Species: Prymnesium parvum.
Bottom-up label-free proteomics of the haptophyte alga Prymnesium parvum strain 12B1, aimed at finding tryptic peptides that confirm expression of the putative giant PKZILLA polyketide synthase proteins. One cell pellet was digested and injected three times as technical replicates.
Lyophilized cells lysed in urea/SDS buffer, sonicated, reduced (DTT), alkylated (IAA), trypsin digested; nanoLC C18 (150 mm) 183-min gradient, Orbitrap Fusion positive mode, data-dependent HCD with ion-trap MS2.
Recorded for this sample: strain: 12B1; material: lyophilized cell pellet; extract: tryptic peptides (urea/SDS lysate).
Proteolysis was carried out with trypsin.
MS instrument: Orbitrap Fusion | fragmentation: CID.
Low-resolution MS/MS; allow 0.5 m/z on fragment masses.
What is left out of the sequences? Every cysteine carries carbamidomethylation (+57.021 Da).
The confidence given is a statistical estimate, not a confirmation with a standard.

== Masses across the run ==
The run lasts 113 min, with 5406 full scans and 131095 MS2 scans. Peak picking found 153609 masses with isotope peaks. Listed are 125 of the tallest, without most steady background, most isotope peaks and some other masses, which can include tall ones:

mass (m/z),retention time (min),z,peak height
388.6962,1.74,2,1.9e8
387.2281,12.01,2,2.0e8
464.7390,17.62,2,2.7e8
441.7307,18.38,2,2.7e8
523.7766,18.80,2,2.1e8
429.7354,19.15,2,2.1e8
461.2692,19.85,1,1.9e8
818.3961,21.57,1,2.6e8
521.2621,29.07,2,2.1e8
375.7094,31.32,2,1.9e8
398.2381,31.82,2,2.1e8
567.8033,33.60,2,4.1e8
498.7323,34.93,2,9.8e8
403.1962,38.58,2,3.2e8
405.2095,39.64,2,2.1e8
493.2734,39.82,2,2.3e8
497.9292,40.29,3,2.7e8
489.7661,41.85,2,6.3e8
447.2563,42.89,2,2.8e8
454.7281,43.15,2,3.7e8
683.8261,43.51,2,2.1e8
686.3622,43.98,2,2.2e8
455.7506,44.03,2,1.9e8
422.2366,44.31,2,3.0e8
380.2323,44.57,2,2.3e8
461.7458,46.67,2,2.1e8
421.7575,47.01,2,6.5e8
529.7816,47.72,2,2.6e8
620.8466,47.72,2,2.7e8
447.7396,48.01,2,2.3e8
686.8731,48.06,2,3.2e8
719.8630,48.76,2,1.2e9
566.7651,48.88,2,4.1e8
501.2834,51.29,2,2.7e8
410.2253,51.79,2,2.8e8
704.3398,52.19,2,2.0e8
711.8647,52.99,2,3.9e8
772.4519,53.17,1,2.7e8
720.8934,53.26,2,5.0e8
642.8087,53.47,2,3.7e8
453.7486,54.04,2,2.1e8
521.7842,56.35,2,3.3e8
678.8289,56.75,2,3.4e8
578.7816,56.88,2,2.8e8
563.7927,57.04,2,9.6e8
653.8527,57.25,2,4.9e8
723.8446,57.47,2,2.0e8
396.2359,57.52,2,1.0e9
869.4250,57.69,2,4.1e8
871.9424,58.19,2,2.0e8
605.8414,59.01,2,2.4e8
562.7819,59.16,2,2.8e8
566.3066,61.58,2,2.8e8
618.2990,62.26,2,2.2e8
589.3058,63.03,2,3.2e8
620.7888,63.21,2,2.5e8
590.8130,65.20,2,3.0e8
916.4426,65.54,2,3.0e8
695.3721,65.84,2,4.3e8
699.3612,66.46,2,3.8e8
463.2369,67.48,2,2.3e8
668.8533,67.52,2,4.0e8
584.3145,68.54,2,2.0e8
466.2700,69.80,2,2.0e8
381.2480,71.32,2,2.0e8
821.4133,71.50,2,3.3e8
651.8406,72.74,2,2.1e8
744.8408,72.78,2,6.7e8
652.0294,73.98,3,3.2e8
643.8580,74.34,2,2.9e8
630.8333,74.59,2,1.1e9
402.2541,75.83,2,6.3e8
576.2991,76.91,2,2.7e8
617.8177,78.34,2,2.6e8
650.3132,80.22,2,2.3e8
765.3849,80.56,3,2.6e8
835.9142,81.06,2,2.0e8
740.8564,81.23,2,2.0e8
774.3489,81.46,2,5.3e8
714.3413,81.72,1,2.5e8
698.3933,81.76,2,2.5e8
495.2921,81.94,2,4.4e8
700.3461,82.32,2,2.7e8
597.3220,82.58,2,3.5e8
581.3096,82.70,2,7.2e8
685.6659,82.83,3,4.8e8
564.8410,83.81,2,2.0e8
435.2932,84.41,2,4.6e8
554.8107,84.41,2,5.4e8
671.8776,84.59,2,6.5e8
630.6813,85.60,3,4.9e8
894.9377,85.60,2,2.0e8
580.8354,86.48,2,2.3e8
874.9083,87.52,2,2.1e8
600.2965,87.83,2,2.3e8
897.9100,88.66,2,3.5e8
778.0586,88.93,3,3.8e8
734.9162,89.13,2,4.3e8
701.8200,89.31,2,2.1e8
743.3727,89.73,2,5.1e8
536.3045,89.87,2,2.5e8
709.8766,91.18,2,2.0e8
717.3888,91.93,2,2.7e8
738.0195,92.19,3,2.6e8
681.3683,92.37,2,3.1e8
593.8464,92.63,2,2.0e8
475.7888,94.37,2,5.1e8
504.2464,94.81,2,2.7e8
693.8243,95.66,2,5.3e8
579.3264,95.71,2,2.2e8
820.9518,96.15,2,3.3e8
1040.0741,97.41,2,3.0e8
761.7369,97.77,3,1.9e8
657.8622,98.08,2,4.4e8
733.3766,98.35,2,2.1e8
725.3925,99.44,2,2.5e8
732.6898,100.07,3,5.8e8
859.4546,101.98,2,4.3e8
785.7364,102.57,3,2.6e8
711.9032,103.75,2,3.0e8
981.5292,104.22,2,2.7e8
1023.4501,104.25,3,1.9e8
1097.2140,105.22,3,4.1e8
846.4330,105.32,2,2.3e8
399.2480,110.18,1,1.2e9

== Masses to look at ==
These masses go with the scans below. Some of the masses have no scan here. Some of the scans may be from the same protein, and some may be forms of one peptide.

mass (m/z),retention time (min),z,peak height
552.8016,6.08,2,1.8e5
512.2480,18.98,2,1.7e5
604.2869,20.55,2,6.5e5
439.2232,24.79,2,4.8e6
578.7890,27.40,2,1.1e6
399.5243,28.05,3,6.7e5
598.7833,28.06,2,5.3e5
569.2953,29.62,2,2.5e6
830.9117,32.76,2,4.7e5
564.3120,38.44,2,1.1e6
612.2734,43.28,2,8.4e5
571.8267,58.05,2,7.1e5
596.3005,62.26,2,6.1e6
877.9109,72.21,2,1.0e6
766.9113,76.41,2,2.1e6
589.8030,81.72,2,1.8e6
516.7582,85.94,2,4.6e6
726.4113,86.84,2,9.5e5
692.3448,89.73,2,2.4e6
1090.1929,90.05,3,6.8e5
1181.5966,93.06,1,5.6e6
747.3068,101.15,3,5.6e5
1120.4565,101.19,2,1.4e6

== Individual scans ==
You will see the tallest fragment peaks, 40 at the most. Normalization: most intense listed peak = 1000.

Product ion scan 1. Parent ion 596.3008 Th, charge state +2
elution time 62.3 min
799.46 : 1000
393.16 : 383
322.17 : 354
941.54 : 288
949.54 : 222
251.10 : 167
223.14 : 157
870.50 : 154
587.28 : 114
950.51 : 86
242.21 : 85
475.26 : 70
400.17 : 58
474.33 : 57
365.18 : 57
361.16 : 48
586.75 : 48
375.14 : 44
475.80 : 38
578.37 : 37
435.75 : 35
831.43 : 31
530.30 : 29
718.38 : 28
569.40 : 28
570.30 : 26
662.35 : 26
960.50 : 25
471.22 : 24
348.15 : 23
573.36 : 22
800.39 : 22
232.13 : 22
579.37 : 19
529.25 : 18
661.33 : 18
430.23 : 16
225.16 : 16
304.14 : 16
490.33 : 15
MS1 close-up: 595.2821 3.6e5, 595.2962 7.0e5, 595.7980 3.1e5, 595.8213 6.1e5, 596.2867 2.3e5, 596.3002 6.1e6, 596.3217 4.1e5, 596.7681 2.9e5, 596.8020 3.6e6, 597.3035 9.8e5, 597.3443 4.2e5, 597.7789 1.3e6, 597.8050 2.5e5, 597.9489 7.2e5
Candidate: SYAAPEVLEGR [99%]
From: Protein kinase domain-containing protein (AB1Y20_013284, A0AB34IL67)
Labelled peaks: a2 = 223.14, y2 = 232.13, b2 = 251.10, b3-H2O = 304.14, b3 = 322.17, y3 = 361.16, a4 = 365.18, b4-H2O = 375.14, b4 = 393.16, y7++ = 400.17, y8++ = 435.75, y9++ = 471.22, y4 = 474.33, b5 = 490.33, y5 = 573.36, parent-H2O++ = 587.28, b7 = 718.38, y7 = 799.46, y7 isotope = 800.39, b8 = 831.43, y8 = 870.50, y9 = 941.54, b9 = 960.50

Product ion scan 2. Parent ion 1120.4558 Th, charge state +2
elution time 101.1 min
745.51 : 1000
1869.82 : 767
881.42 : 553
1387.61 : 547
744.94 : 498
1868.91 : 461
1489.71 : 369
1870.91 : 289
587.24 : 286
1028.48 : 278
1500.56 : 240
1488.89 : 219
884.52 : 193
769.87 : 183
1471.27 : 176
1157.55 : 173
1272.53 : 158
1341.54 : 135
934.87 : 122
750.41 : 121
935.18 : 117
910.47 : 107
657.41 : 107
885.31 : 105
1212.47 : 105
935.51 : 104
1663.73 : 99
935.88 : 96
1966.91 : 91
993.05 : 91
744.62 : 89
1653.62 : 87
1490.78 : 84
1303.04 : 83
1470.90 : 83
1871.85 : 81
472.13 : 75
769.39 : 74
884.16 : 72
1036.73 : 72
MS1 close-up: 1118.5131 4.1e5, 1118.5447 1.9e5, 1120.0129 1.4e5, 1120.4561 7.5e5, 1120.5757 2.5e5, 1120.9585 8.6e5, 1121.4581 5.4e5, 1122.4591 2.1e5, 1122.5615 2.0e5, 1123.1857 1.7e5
Candidate: LCSTDYLDDEFMYDEAPR [99%]
From: Protein kinase domain-containing protein (AB1Y20_013284, A0AB34IL67)
Labelled peaks: y4 = 472.13, y5 = 587.24, y6 = 750.41, y7 = 881.42, y8 = 1028.48, y9 = 1157.55, b10 = 1212.47, y10 = 1272.53, b11-H2O = 1341.54, y11 = 1387.61, y12 = 1500.56, b13 = 1653.62, y13 = 1663.73, y16 = 1966.91

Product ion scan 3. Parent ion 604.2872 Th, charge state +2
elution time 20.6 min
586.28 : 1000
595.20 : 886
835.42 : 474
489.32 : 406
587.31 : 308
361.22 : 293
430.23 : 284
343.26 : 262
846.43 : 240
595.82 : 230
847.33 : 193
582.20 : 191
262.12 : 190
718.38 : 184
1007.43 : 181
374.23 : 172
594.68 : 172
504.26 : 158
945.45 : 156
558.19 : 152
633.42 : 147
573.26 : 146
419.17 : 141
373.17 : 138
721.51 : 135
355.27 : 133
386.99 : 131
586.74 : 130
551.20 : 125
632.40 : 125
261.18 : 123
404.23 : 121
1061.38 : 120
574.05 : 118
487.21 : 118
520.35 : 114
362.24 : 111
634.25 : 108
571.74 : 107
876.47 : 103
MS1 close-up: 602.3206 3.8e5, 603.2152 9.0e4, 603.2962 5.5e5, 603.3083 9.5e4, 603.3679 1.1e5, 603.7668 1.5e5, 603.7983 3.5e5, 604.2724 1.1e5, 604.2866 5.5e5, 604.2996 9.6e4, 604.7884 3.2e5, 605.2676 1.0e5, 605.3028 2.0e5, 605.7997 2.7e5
Candidate: GTTINSNCVNK [99%]
From: EF-hand domain-containing protein (AB1Y20_004348, A0AB34IW44)
Labelled peaks: y2 = 261.18, y3-NH3 = 343.26, b4-H2O = 355.27, y6++ = 361.22, b4 = 373.17, b5 = 487.21, y4 = 520.35, parent-H2O++ = 595.20, y6 = 721.51, y7 = 835.42, b10 = 1061.38

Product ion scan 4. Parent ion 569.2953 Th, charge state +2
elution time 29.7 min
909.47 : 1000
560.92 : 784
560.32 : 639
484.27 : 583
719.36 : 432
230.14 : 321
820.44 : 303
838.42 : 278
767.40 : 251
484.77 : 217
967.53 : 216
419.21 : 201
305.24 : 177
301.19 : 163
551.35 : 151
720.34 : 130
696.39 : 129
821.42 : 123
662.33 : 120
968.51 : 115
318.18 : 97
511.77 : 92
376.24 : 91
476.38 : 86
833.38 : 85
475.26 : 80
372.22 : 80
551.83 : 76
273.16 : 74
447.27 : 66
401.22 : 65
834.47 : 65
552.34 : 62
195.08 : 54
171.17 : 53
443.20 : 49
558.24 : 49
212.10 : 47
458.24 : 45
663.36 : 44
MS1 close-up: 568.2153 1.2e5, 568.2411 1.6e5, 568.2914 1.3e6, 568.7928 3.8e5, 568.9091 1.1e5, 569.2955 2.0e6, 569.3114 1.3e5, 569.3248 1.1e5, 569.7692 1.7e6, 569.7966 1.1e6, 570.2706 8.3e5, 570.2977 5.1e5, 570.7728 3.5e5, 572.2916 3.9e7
Candidate: VAFTGSQAAGTK [99%]
From: Aldehyde dehydrogenase domain-containing protein (AB1Y20_009029, A0AB34JZK6)
Labelled peaks: b2 = 171.17, y2-H2O = 230.14, b3-NH3 = 301.19, y3 = 305.24, b3 = 318.18, y4 = 376.24, b4-H2O = 401.22, b4 = 419.21, y5 = 447.27, b5-H2O = 458.24, y10-H2O++ = 475.26, b5 = 476.38, y10++ = 484.27, y6-NH3 = 558.24, parent-H2O++ = 560.32, y7 = 662.33, y8 = 719.36, y8 isotope = 720.34, y9 = 820.44, y9 isotope = 821.42, b9 = 833.38, y10 = 967.53, y10 isotope = 968.51

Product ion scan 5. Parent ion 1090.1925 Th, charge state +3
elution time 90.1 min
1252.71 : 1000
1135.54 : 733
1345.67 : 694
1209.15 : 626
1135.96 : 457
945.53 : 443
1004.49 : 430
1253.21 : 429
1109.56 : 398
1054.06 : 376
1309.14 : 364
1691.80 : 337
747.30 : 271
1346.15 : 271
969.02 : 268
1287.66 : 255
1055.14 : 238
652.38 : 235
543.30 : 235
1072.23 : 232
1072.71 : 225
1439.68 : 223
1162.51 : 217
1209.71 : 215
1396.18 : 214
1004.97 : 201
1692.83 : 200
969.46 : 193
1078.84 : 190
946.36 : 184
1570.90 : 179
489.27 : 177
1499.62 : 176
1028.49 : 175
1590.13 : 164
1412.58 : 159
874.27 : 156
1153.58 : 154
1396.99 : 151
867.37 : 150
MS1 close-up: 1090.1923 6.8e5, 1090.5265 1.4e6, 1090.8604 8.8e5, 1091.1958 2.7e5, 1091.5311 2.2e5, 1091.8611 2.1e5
Candidate: MGTTSTGESFYVAPVAVASSTDPVSHNVVTTR [90%]
From: Uncharacterized protein (AB1Y20_016854, A0AB34ICA1)
Labelled peaks: b8-H2O = 747.30, y19++ = 969.02, y20++ = 1004.49, y21++ = 1054.06, y10 = 1109.56, y22++ = 1135.54, b11 = 1162.51, y23++ = 1209.15, y24++ = 1252.71, y26++ = 1345.67, y27++ = 1396.18, y13 = 1412.58, y28++ = 1439.68, y14 = 1499.62, y15 = 1570.90

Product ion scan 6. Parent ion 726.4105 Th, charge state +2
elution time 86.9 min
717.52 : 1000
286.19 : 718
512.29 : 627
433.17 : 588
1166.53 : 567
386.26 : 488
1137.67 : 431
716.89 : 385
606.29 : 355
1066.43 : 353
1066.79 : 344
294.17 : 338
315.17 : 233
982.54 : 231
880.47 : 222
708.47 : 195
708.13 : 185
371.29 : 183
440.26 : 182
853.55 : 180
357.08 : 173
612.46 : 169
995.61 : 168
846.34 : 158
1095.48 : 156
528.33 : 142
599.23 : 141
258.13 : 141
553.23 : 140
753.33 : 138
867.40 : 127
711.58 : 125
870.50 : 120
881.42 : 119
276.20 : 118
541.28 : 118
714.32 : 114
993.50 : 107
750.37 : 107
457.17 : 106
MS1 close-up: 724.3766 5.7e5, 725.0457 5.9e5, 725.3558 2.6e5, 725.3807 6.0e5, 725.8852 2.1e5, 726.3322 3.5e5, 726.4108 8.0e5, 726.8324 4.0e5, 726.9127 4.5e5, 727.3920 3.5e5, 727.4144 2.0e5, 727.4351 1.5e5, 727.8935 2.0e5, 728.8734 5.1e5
Candidate: LAAAAALEAAAAAAPAK [90%]
From: Uncharacterized protein (AB1Y20_016854, A0AB34ICA1)
Labelled peaks: y3 = 315.17, y9++ = 371.29, y4 = 386.26, y5-NH3 = 440.26, y5 = 457.17, y6 = 528.33, b8 = 711.58, parent-H2O++ = 717.52, b10 = 853.55, y10 = 870.50, b12 = 995.61, b14 = 1137.67

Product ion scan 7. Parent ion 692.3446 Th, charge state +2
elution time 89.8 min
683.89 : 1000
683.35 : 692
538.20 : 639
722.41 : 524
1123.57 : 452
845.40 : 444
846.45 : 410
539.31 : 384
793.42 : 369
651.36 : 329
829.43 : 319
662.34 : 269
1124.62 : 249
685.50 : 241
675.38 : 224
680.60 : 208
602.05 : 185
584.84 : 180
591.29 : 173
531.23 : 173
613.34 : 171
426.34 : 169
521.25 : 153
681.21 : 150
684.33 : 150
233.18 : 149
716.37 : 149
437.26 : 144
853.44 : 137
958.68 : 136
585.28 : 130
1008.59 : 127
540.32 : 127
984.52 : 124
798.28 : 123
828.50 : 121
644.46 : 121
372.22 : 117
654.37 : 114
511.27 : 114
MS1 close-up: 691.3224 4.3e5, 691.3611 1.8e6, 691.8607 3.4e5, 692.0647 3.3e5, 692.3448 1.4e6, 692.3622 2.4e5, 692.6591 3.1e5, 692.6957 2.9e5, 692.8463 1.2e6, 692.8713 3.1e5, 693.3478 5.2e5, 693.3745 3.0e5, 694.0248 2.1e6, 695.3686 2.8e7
Candidate: LFDNTAALTFDR [99%]
From: Dynein-1, subspecies f (AB1Y20_002408, A0AB34JBM8)
Labelled peaks: a2 = 233.18, y3 = 437.26, y4-NH3 = 521.25, y4 = 538.20, b5 = 591.29, y5 = 651.36, b6 = 662.34, parent-H2O++ = 683.35, b7-NH3 = 716.37, y6 = 722.41, y7 = 793.42, b8-H2O = 828.50, b8-NH3 = 829.43, y9 = 1008.59, y10 = 1123.57, y10 isotope = 1124.62

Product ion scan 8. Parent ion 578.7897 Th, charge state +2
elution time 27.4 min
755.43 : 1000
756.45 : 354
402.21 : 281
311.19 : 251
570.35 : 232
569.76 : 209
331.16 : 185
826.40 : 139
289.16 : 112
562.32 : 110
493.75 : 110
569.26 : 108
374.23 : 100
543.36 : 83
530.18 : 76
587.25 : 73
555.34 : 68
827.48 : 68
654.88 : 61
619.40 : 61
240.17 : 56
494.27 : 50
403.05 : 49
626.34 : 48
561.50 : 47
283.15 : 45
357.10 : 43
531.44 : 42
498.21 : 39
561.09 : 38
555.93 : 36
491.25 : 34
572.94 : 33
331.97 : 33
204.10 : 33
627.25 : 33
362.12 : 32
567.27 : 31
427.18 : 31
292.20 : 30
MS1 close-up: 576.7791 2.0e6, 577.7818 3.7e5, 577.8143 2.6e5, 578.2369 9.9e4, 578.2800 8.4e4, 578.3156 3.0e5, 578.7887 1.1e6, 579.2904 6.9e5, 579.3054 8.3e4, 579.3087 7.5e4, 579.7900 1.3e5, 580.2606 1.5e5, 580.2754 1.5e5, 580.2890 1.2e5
Candidate: LGCAPAGPAGTGK [99%]
From: Dynein-1, subspecies f (AB1Y20_002408, A0AB34JBM8)
Labelled peaks: y2 = 204.10, b3 = 331.16, y4 = 362.12, a4 = 374.23, b4 = 402.21, b4 isotope = 403.05, y11++ = 493.75, y6 = 530.18, parent-H2O++ = 569.76, y7 = 587.25, y9 = 755.43, y9 isotope = 756.45, y10 = 826.40, y10 isotope = 827.48

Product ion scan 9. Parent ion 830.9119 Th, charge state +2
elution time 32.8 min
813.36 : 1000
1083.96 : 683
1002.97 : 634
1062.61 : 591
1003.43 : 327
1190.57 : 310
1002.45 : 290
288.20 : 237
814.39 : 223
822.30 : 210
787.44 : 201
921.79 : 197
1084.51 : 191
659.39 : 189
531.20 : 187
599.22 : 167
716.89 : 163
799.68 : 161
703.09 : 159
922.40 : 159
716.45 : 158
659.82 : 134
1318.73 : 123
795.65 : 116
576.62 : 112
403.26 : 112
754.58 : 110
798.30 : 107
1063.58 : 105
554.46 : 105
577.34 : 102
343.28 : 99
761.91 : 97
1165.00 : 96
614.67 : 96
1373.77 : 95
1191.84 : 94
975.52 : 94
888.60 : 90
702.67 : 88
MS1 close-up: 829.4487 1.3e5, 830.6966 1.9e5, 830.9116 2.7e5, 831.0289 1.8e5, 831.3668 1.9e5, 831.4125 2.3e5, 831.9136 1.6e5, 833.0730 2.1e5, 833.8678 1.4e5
Candidate: TQLQQSSTQQQDLR [99%]
From: Uncharacterized protein (AB1Y20_010931, A0AB34IS44)
Labelled peaks: y2 = 288.20, b3 = 343.28, y3 = 403.26, y4 = 531.20, b5 = 599.22, y5 = 659.39, y11++ = 659.82, y12++ = 716.45, y6 = 787.44, y7 = 888.60, y8 = 975.52, b9 = 1002.45, y9 = 1062.61, y9 isotope = 1063.58, y10 = 1190.57, y11 = 1318.73, b12 = 1373.77

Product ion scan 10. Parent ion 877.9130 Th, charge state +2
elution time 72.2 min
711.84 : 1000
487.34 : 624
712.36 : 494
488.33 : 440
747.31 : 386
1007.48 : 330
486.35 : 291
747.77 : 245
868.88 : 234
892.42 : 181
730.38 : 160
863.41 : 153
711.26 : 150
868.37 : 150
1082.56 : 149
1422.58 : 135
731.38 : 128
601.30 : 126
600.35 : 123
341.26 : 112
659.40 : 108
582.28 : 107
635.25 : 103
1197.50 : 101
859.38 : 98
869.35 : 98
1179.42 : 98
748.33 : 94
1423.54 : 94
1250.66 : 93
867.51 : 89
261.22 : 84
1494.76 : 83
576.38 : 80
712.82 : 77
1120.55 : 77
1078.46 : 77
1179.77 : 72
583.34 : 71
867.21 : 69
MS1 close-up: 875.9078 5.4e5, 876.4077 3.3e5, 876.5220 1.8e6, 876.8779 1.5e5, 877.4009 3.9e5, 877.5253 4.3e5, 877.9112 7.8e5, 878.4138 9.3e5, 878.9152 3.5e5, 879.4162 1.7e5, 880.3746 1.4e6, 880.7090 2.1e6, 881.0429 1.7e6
Candidate: LVYEATADGAECLTGGK [90%]
From: Aldehyde dehydrogenase domain-containing protein (AB1Y20_009029, A0AB34JZK6)
Labelled peaks: y3 = 261.22, b4-H2O = 487.34, b5 = 576.38, y6 = 635.25, b6-H2O = 659.40, b7-H2O = 730.38, y7-NH3 = 747.31, b8 = 863.41, parent-H2O++ = 868.88, y9 = 892.42, y10 = 1007.48, y11 = 1078.46, b11 = 1120.55, y12 = 1179.42, y13 = 1250.66, b14 = 1494.76

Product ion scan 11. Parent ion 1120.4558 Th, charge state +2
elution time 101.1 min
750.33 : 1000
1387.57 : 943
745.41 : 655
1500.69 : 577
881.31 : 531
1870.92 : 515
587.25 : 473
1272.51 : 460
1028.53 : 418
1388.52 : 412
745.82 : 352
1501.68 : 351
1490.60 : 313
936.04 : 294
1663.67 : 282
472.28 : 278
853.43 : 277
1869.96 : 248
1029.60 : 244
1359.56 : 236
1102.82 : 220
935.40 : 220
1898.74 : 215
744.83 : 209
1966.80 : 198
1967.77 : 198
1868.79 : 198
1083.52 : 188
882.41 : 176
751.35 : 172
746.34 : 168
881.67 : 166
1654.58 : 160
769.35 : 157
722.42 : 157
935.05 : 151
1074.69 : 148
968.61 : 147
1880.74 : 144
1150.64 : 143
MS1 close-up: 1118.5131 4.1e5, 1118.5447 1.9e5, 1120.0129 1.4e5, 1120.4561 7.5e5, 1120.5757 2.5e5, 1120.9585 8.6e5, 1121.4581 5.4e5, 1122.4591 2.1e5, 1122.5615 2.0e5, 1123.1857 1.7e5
Same precursor as scan 2 and at about the same time. The peaks in common include scan 2's y6, y7, y8, y10, y11, y12, y13 and y16.
Candidate: LCSTDYLDDEFMYDEAPR [99%]
From: Protein kinase domain-containing protein (AB1Y20_013284, A0AB34IL67)
Labelled peaks: y4 = 472.28, y5 = 587.25, b6-H2O = 722.42, y6 = 750.33, y6 isotope = 751.35, b7 = 853.43, y7 = 881.31, b8 = 968.61, y8 = 1028.53, y8 isotope = 1029.60, b9 = 1083.52, y10 = 1272.51, b11 = 1359.56, y11 = 1387.57, y11 isotope = 1388.52, b12 = 1490.60, y12 = 1500.69, y12 isotope = 1501.68, y13 = 1663.67, b15-NH3 = 1880.74, y16 = 1966.80, y16 isotope = 1967.77

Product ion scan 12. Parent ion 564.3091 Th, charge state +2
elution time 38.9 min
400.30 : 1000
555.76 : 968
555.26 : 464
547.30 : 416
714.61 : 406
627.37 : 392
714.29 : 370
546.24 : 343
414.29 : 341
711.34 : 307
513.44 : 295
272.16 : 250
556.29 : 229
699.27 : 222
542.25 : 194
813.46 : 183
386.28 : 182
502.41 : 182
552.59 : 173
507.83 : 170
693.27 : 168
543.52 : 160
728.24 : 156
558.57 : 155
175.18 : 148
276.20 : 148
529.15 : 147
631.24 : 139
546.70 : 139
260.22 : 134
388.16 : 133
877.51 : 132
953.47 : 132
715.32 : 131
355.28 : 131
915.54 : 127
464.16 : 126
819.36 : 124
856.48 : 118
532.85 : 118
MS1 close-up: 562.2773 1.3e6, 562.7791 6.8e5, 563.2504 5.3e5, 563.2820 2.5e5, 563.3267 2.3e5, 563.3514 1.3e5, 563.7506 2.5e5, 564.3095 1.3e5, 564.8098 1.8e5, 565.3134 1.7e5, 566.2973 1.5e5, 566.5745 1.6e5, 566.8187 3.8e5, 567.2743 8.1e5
Candidate: LSNVSNLPQR [99%]
From: Uncharacterized protein (AB1Y20_016854, A0AB34ICA1)
Labelled peaks: y1 = 175.18, a4 = 386.28, y3 = 400.30, b4 = 414.29, y9++ = 507.83, y4 = 513.44, parent-H2O++ = 555.76, y5 = 627.37, y6 = 714.61, y7 = 813.46, b9 = 953.47

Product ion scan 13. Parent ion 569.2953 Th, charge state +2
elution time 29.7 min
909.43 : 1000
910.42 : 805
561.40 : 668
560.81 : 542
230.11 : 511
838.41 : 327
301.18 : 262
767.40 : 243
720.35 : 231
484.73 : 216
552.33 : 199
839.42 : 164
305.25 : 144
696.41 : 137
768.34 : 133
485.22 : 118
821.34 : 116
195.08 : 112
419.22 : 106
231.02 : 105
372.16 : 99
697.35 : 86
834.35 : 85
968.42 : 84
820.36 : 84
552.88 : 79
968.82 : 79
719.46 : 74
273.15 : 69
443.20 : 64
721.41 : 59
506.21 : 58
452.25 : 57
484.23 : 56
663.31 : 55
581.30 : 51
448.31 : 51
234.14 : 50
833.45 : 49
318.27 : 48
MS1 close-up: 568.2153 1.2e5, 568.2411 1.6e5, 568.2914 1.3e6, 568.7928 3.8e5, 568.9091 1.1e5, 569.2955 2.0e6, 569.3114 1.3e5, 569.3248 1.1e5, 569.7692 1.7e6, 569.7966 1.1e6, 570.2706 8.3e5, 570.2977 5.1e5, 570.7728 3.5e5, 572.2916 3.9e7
The same precursor as scan 4 and at about the same time. The peaks in common include that scan's b3, b4, b9, y3, y8, y9 and y10++.
Candidate: VAFTGSQAAGTK [90%]
From: Aldehyde dehydrogenase domain-containing protein (AB1Y20_009029, A0AB34JZK6)
Labelled peaks: y2-H2O = 230.11, y3 = 305.25, b3 = 318.27, b4 = 419.22, a5 = 448.31, y10++ = 484.73, a7 = 663.31, y8 = 719.46, y9 = 820.36, b9 = 833.45

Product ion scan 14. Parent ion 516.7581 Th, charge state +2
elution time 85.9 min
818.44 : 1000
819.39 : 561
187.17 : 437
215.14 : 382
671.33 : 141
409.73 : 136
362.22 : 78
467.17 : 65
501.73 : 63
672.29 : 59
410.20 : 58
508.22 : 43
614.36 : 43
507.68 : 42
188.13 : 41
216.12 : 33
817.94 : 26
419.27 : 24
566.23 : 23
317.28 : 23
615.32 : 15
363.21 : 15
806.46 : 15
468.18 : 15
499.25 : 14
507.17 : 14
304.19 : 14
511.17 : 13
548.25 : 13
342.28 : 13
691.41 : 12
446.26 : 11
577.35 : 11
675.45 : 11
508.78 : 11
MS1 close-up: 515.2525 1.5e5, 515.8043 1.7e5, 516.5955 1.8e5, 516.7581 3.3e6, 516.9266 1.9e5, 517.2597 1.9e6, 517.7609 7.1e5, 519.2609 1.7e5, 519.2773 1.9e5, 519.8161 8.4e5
Candidate: TIFGFYER [99%]
From: Protein kinase domain-containing protein (AB1Y20_013284, A0AB34IL67)
Labelled peaks: a2 = 187.17, b2 = 215.14, y2 = 304.19, b3 = 362.22, b3 isotope = 363.21, y6++ = 409.73, b4 = 419.27, y3 = 467.17, y3 isotope = 468.18, parent-H2O++ = 507.68, b5 = 566.23, y4 = 614.36, y4 isotope = 615.32, y5 = 671.33, y5 isotope = 672.29, y6 = 818.44, y6 isotope = 819.39

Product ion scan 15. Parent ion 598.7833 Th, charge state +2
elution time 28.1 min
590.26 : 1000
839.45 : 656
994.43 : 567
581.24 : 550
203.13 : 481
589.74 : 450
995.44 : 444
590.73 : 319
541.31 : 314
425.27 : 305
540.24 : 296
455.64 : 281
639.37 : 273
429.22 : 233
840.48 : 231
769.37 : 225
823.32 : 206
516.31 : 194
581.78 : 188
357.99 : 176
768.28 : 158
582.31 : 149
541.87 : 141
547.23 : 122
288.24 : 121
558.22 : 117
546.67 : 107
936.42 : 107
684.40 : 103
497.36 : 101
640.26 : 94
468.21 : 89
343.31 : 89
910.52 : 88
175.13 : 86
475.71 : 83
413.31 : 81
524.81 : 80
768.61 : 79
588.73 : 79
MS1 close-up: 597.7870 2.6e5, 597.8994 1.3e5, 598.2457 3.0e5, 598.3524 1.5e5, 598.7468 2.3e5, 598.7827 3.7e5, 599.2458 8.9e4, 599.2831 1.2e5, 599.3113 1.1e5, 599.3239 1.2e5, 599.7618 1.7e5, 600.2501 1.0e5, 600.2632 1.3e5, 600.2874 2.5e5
Candidate: DNQAEVDHLR [99%]
From: Dynein-1, subspecies f (AB1Y20_002408, A0AB34JBM8)
Labelled peaks: y1 = 175.13, y2 = 288.24, y3 = 425.27, b4 = 429.22, y4 or b5-H2O = 540.24, y9++ = 541.31, b5 = 558.22, parent-H2O++ = 590.26, y5 = 639.37, y6 = 768.28, y7 = 839.45, y7 isotope = 840.48

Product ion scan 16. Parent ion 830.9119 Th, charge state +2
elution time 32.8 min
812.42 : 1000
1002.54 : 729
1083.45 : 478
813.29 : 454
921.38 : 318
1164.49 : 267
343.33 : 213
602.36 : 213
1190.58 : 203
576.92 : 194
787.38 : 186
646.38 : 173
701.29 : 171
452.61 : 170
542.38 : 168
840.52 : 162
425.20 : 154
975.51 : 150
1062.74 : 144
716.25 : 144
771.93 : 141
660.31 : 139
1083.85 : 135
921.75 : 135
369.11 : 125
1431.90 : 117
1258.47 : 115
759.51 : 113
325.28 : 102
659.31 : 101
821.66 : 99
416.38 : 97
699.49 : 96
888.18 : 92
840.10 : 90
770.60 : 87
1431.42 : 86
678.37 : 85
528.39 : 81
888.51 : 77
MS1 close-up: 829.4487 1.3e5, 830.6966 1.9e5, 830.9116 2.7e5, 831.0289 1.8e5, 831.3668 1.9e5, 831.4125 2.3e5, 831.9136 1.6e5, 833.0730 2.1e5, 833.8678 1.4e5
Same precursor as scan 9 and at about the same time. The peaks in common include scan 9's b3, b9, y5, y6, y7, y8, y10 and y11++.
Candidate: TQLQQSSTQQQDLR [99%]
From: Uncharacterized protein (AB1Y20_010931, A0AB34IS44)
Labelled peaks: b3-H2O = 325.28, b3 = 343.33, y5 = 659.31, y11++ = 660.31, y6 = 787.38, y7 = 888.51, y8 = 975.51, b9 = 1002.54, y10 = 1190.58

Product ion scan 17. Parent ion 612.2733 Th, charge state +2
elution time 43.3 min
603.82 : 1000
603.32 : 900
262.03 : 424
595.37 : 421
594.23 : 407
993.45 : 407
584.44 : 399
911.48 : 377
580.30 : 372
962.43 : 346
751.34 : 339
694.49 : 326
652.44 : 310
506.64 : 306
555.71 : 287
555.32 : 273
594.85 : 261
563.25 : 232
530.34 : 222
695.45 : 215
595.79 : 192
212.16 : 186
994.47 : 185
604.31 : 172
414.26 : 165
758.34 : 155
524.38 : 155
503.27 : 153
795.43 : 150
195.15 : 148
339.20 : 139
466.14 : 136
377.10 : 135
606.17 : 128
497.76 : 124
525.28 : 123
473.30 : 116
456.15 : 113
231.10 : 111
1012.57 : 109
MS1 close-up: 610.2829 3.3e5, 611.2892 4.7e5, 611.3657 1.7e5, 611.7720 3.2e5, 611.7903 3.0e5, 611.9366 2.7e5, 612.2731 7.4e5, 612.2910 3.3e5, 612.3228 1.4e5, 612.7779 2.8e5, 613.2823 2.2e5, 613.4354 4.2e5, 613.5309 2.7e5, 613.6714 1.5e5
Candidate: NPTCVQFDSR [99%]
From: Dynein-1, subspecies f (AB1Y20_002408, A0AB34JBM8)
Labelled peaks: b2-NH3 = 195.15, b2 = 212.16, y2 = 262.03, y3 = 377.10, b4-NH3 = 456.15, b4 = 473.30, y8++ = 506.64, y4 = 524.38, b5-NH3 or y9++ = 555.32, parent-H2O++ = 603.32, y5 = 652.44, y6 = 751.34, y7 = 911.48, b8 = 962.43, y8 = 1012.57

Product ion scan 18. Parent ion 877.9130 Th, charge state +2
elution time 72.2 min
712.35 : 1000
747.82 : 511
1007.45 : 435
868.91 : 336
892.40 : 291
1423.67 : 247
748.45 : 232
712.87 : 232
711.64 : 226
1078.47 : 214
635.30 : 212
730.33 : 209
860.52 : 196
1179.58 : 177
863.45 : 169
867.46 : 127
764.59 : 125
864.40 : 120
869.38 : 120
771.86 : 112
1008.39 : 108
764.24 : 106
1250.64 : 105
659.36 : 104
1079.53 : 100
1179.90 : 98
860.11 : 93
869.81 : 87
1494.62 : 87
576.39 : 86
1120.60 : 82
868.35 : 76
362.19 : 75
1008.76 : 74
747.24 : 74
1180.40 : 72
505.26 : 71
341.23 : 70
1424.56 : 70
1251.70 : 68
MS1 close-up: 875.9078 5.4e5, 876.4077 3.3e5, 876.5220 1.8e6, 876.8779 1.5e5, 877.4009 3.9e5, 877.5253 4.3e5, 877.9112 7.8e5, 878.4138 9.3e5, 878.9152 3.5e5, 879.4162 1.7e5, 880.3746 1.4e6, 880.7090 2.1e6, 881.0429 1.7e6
The same precursor as scan 10 and at about the same time. Recurring here: that scan's b11, b14, y6, y9, y10, y11, y12 and y13.
Candidate: LVYEATADGAECLTGGK [99%]
From: Aldehyde dehydrogenase domain-containing protein (AB1Y20_009029, A0AB34JZK6)
Labelled peaks: y4 = 362.19, b4 = 505.26, b5 = 576.39, y6 = 635.30, b6-H2O = 659.36, b7-H2O = 730.33, y7-NH3 = 747.24, b7 = 748.45, y7 = 764.24, y15++ = 771.86, b8 = 863.45, b8 isotope = 864.40, parent-H2O++ = 868.91, y9 = 892.40, y10 = 1007.45, y10 isotope = 1008.39, y11 = 1078.47, y11 isotope = 1079.53, b11 = 1120.60, y12 = 1179.58, y13 = 1250.64, y13 isotope = 1251.70, b14 = 1494.62

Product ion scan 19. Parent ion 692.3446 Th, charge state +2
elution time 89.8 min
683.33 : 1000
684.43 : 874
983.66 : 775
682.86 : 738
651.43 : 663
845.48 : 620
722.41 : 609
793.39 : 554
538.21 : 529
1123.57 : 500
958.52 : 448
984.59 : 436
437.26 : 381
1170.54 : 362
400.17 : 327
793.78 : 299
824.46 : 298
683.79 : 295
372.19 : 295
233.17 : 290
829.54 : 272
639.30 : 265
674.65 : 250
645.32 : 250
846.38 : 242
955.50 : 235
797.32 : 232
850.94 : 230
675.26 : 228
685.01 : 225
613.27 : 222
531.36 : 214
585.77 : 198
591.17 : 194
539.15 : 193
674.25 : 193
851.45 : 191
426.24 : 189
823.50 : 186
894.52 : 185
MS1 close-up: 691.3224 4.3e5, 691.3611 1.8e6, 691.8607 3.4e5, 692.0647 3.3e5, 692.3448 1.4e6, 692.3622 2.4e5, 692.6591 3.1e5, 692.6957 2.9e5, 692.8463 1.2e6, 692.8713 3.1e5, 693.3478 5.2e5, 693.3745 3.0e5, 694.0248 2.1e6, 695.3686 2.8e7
Same precursor as scan 7 and at about the same time. The peaks in common include that scan's b5, y3, y4, y5, y6, y7 and y10.
Candidate: LFDNTAALTFDR [99%]
From: Dynein-1, subspecies f (AB1Y20_002408, A0AB34JBM8)
Labelled peaks: a2 = 233.17, y3 = 437.26, y4 = 538.21, y4 isotope = 539.15, b5 = 591.17, b6-NH3 = 645.32, y5 = 651.43, parent-H2O++ = 683.33, y6 = 722.41, y7 = 793.39, b8-NH3 = 829.54, y8 = 894.52, y10 = 1123.57

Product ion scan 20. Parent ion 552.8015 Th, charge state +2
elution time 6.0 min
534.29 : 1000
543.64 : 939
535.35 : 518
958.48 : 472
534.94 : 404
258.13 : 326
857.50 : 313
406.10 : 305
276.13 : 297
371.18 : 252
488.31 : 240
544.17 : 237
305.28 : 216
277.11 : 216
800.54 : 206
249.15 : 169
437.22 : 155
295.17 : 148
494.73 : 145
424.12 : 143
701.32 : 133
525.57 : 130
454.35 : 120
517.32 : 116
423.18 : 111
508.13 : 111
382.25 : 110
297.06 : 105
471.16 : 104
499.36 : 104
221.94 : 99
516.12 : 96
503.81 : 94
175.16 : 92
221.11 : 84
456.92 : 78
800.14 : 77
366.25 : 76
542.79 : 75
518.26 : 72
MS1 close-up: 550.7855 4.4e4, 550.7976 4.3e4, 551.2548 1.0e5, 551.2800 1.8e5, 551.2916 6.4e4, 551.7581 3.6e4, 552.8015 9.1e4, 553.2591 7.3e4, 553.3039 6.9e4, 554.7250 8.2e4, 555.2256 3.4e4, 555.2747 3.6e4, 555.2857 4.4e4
Candidate: RVNETTVGTK [70%]
From: Uncharacterized protein (AB1Y20_016854, A0AB34ICA1), if the peptide is right
Labelled peaks: y3 = 305.28, y5-NH3 = 488.31, b4 = 499.36, parent-H2O++ = 543.64, b6 = 701.32, b7 = 800.54, b8 = 857.50, b9 = 958.48

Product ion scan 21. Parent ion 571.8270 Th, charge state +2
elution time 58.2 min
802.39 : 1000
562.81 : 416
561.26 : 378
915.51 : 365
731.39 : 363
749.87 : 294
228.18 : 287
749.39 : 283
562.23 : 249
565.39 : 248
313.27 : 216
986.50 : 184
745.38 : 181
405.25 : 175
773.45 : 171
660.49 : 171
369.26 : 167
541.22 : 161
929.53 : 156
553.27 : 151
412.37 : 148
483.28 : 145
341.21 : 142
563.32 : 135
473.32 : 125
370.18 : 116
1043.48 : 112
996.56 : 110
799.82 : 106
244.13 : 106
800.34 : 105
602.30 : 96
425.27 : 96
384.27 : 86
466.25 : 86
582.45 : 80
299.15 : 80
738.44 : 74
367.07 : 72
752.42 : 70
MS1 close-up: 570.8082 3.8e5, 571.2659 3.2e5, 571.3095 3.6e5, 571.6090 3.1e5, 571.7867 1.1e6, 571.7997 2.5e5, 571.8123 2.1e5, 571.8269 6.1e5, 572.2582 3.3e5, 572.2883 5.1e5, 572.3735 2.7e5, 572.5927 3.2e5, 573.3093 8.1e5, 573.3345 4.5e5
Candidate: ANALLVGVGGSGK [90%]
From: Dynein-1, subspecies f (AB1Y20_002408, A0AB34JBM8)
Labelled peaks: b4 = 370.18, y5 = 405.25, b5-NH3 = 466.25, b5 = 483.28, y7 = 561.26, parent-H2O++ = 562.81, b6-NH3 = 565.39, b6 = 582.45, y8 = 660.49, b8 = 738.44, y9 = 773.45, b12 = 996.56

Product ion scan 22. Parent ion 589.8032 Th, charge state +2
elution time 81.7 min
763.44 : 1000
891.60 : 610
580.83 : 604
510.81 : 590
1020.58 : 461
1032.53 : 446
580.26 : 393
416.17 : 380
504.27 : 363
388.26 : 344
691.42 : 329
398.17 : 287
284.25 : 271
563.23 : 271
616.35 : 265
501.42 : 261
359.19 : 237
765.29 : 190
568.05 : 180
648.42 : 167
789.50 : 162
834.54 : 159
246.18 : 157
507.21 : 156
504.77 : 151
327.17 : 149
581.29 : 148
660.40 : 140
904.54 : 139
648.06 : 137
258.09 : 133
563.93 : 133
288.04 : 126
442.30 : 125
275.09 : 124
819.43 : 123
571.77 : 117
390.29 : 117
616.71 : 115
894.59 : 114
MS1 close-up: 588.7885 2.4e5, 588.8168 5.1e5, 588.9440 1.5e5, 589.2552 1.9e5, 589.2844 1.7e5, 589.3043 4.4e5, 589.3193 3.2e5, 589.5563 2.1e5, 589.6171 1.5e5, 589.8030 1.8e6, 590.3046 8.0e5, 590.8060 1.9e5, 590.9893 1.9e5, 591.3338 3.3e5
Candidate: SAEGAFDLLQK [99%]
From: Dynein-1, subspecies f (AB1Y20_002408, A0AB34JBM8)
Labelled peaks: y2-NH3 = 258.09, y2 = 275.09, b3 = 288.04, b4-H2O = 327.17, y3 = 388.26, b5-H2O = 398.17, b5 = 416.17, y4 = 501.42, y9++ = 510.81, b6 = 563.23, parent-H2O++ = 580.83, y5 = 616.35, y6 = 763.44, y7 = 834.54, y8 = 891.60, b9 = 904.54, y9 = 1020.58, b10 = 1032.53

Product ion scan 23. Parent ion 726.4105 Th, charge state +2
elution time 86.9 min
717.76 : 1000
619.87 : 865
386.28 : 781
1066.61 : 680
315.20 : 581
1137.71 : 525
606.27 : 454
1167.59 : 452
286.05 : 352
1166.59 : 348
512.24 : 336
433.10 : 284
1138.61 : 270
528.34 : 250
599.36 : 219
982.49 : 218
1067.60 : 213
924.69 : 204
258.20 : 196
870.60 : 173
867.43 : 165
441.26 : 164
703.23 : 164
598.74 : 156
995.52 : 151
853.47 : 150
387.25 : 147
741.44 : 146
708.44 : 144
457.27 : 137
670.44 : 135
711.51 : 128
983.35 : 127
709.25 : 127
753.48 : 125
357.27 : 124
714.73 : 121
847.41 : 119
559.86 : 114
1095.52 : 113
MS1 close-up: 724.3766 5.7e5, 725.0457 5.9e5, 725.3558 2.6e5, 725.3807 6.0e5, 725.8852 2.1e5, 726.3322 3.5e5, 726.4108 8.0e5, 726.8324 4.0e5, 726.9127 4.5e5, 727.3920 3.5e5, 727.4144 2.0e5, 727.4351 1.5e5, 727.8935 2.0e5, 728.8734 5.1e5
The same precursor as scan 6 and at about the same time. Shared peaks include scan 6's b10, b12, b14, y3, y4, y5, y6 and y10.
Candidate: LAAAAALEAAAAAAPAK [99%]
From: Uncharacterized protein (AB1Y20_016854, A0AB34ICA1)
Labelled peaks: y3 = 315.20, y4 = 386.28, y4 isotope = 387.25, a6 = 441.26, y5 = 457.27, y6 = 528.34, y7 = 599.36, y8 = 670.44, b8 = 711.51, parent-H2O++ = 717.76, y9 = 741.44, b10 = 853.47, y10 = 870.60, b12 = 995.52, b13 = 1066.61, b13 isotope = 1067.60, b14 = 1137.71, b14 isotope = 1138.61

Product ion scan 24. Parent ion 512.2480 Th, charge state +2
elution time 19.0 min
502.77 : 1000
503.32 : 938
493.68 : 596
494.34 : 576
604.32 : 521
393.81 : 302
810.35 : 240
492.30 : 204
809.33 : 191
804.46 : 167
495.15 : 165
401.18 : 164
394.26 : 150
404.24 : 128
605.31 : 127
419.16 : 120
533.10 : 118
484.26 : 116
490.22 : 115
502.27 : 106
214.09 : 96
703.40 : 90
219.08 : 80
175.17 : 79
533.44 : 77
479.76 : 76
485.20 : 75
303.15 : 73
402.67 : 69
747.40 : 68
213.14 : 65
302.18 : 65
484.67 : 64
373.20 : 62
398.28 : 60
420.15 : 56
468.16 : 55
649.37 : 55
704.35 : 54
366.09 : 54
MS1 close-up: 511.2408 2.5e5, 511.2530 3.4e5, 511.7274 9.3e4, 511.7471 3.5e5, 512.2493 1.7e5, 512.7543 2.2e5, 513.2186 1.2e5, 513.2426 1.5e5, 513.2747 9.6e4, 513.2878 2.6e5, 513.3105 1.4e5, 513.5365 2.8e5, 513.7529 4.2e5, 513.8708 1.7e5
Candidate: MSTVAETQR as its M+1 isotope [99%]
From: Uncharacterized protein (AB1Y20_016854, A0AB34ICA1)
Labelled peaks: y1 = 175.17, b2 = 219.08, b3-H2O = 302.18, y2 = 303.15, y7-H2O++ = 393.81, b4-H2O = 401.18, y7++ = 402.67, y3 = 404.24, b4 = 419.16, b5 = 490.22, parent-H2O++ = 502.77, y5 = 604.32, y5 isotope = 605.31, y6 = 703.40, y7 = 804.46

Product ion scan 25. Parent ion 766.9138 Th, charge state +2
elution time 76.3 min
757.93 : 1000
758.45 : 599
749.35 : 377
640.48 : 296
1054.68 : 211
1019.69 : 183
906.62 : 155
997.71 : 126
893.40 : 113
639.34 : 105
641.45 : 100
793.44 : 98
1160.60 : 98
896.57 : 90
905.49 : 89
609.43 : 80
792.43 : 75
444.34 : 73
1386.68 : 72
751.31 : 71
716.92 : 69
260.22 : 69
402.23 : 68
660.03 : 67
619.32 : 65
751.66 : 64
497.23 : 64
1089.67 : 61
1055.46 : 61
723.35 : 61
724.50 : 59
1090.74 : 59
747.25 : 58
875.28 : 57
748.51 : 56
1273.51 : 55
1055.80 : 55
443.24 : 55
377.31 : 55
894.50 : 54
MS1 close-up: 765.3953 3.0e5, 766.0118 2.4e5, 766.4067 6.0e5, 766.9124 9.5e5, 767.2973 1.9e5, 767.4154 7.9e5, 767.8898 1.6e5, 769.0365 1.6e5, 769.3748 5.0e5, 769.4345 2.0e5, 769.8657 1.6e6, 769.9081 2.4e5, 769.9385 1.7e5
Candidate: VDTYGTQQPVALLK [99%]
From: Dynein-1, subspecies f (AB1Y20_002408, A0AB34JBM8)
Labelled peaks: y2 = 260.22, y4 = 444.34, b6-H2O = 619.32, y6 = 640.48, y6 isotope = 641.45, y12++ = 660.03, b7-H2O = 747.25, parent-H2O++ = 757.93, b8-H2O = 875.28, b8 = 893.40, b8 isotope = 894.50, y8 = 896.57, y9 = 997.71, y10 = 1054.68, b10 = 1089.67, b11 = 1160.60, b12 = 1273.51, b13 = 1386.68

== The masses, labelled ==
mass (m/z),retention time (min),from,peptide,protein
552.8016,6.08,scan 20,RVNETTVGTK (uncertain),"Uncharacterized protein (A0AB34ICA1), if the peptide is right"
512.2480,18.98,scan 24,MSTVAETQR as its M+1 isotope,Uncharacterized protein (A0AB34ICA1)
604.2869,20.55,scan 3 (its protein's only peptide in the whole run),GTTINSNCVNK,EF-hand domain-containing protein (A0AB34IW44) (rests on one peptide)
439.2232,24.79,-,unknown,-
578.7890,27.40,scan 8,LGCAPAGPAGTGK,"Dynein-1, subspecies f (A0AB34JBM8)"
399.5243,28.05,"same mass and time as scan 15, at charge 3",DNQAEVDHLR,"Dynein-1, subspecies f (A0AB34JBM8)"
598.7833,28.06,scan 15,DNQAEVDHLR,"Dynein-1, subspecies f (A0AB34JBM8)"
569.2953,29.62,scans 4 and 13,VAFTGSQAAGTK,Aldehyde dehydrogenase domain-containing protein (A0AB34JZK6)
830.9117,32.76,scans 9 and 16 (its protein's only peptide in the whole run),TQLQQSSTQQQDLR,Uncharacterized protein (A0AB34IS44) (rests on one peptide)
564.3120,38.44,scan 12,LSNVSNLPQR,Uncharacterized protein (A0AB34ICA1)
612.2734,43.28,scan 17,NPTCVQFDSR,"Dynein-1, subspecies f (A0AB34JBM8)"
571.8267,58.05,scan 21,ANALLVGVGGSGK,"Dynein-1, subspecies f (A0AB34JBM8)"
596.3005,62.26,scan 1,SYAAPEVLEGR,Protein kinase domain-containing protein (A0AB34IL67)
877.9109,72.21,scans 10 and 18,LVYEATADGAECLTGGK,Aldehyde dehydrogenase domain-containing protein (A0AB34JZK6)
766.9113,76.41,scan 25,VDTYGTQQPVALLK,"Dynein-1, subspecies f (A0AB34JBM8)"
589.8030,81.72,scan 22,SAEGAFDLLQK,"Dynein-1, subspecies f (A0AB34JBM8)"
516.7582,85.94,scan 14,TIFGFYER,Protein kinase domain-containing protein (A0AB34IL67)
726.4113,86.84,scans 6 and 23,LAAAAALEAAAAAAPAK,Uncharacterized protein (A0AB34ICA1)
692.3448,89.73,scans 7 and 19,LFDNTAALTFDR,"Dynein-1, subspecies f (A0AB34JBM8)"
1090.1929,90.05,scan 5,MGTTSTGESFYVAPVAVASSTDPVSHNVVTTR,Uncharacterized protein (A0AB34ICA1)
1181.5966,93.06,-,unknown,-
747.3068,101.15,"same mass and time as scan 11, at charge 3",LCSTDYLDDEFMYDEAPR,Protein kinase domain-containing protein (A0AB34IL67)
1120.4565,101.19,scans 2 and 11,LCSTDYLDDEFMYDEAPR,Protein kinase domain-containing protein (A0AB34IL67)

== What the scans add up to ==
- Scans 1, 2, 11 and 14: 3 peptides of Protein kinase domain-containing protein (AB1Y20_013284, A0AB34IL67). These scans cover residues 179-189, 241-248 and 288-305 of its 354 residues.
- Scans 4, 10, 13 and 18: 2 peptides of Aldehyde dehydrogenase domain-containing protein (AB1Y20_009029, A0AB34JZK6). These scans cover residues 242-253 and 361-377 of its 516 residues.
- Scans 5, 6, 12, 23 and 24: 4 peptides of Uncharacterized protein (AB1Y20_016854, A0AB34ICA1). These scans cover residues 202-218, 931-962, 1432-1440 and 1562-1571 of its 1716 residues. Scan 20 may belong here too.
- Scans 7, 8, 15, 17, 19, 21, 22 and 25: 7 peptides of Dynein-1, subspecies f (AB1Y20_002408, A0AB34JBM8). These scans cover residues 758-768, 1266-1275, 1847-1858, 2075-2087, 2521-2530, 2784-2797 and 3062-3074 of its 4749 residues.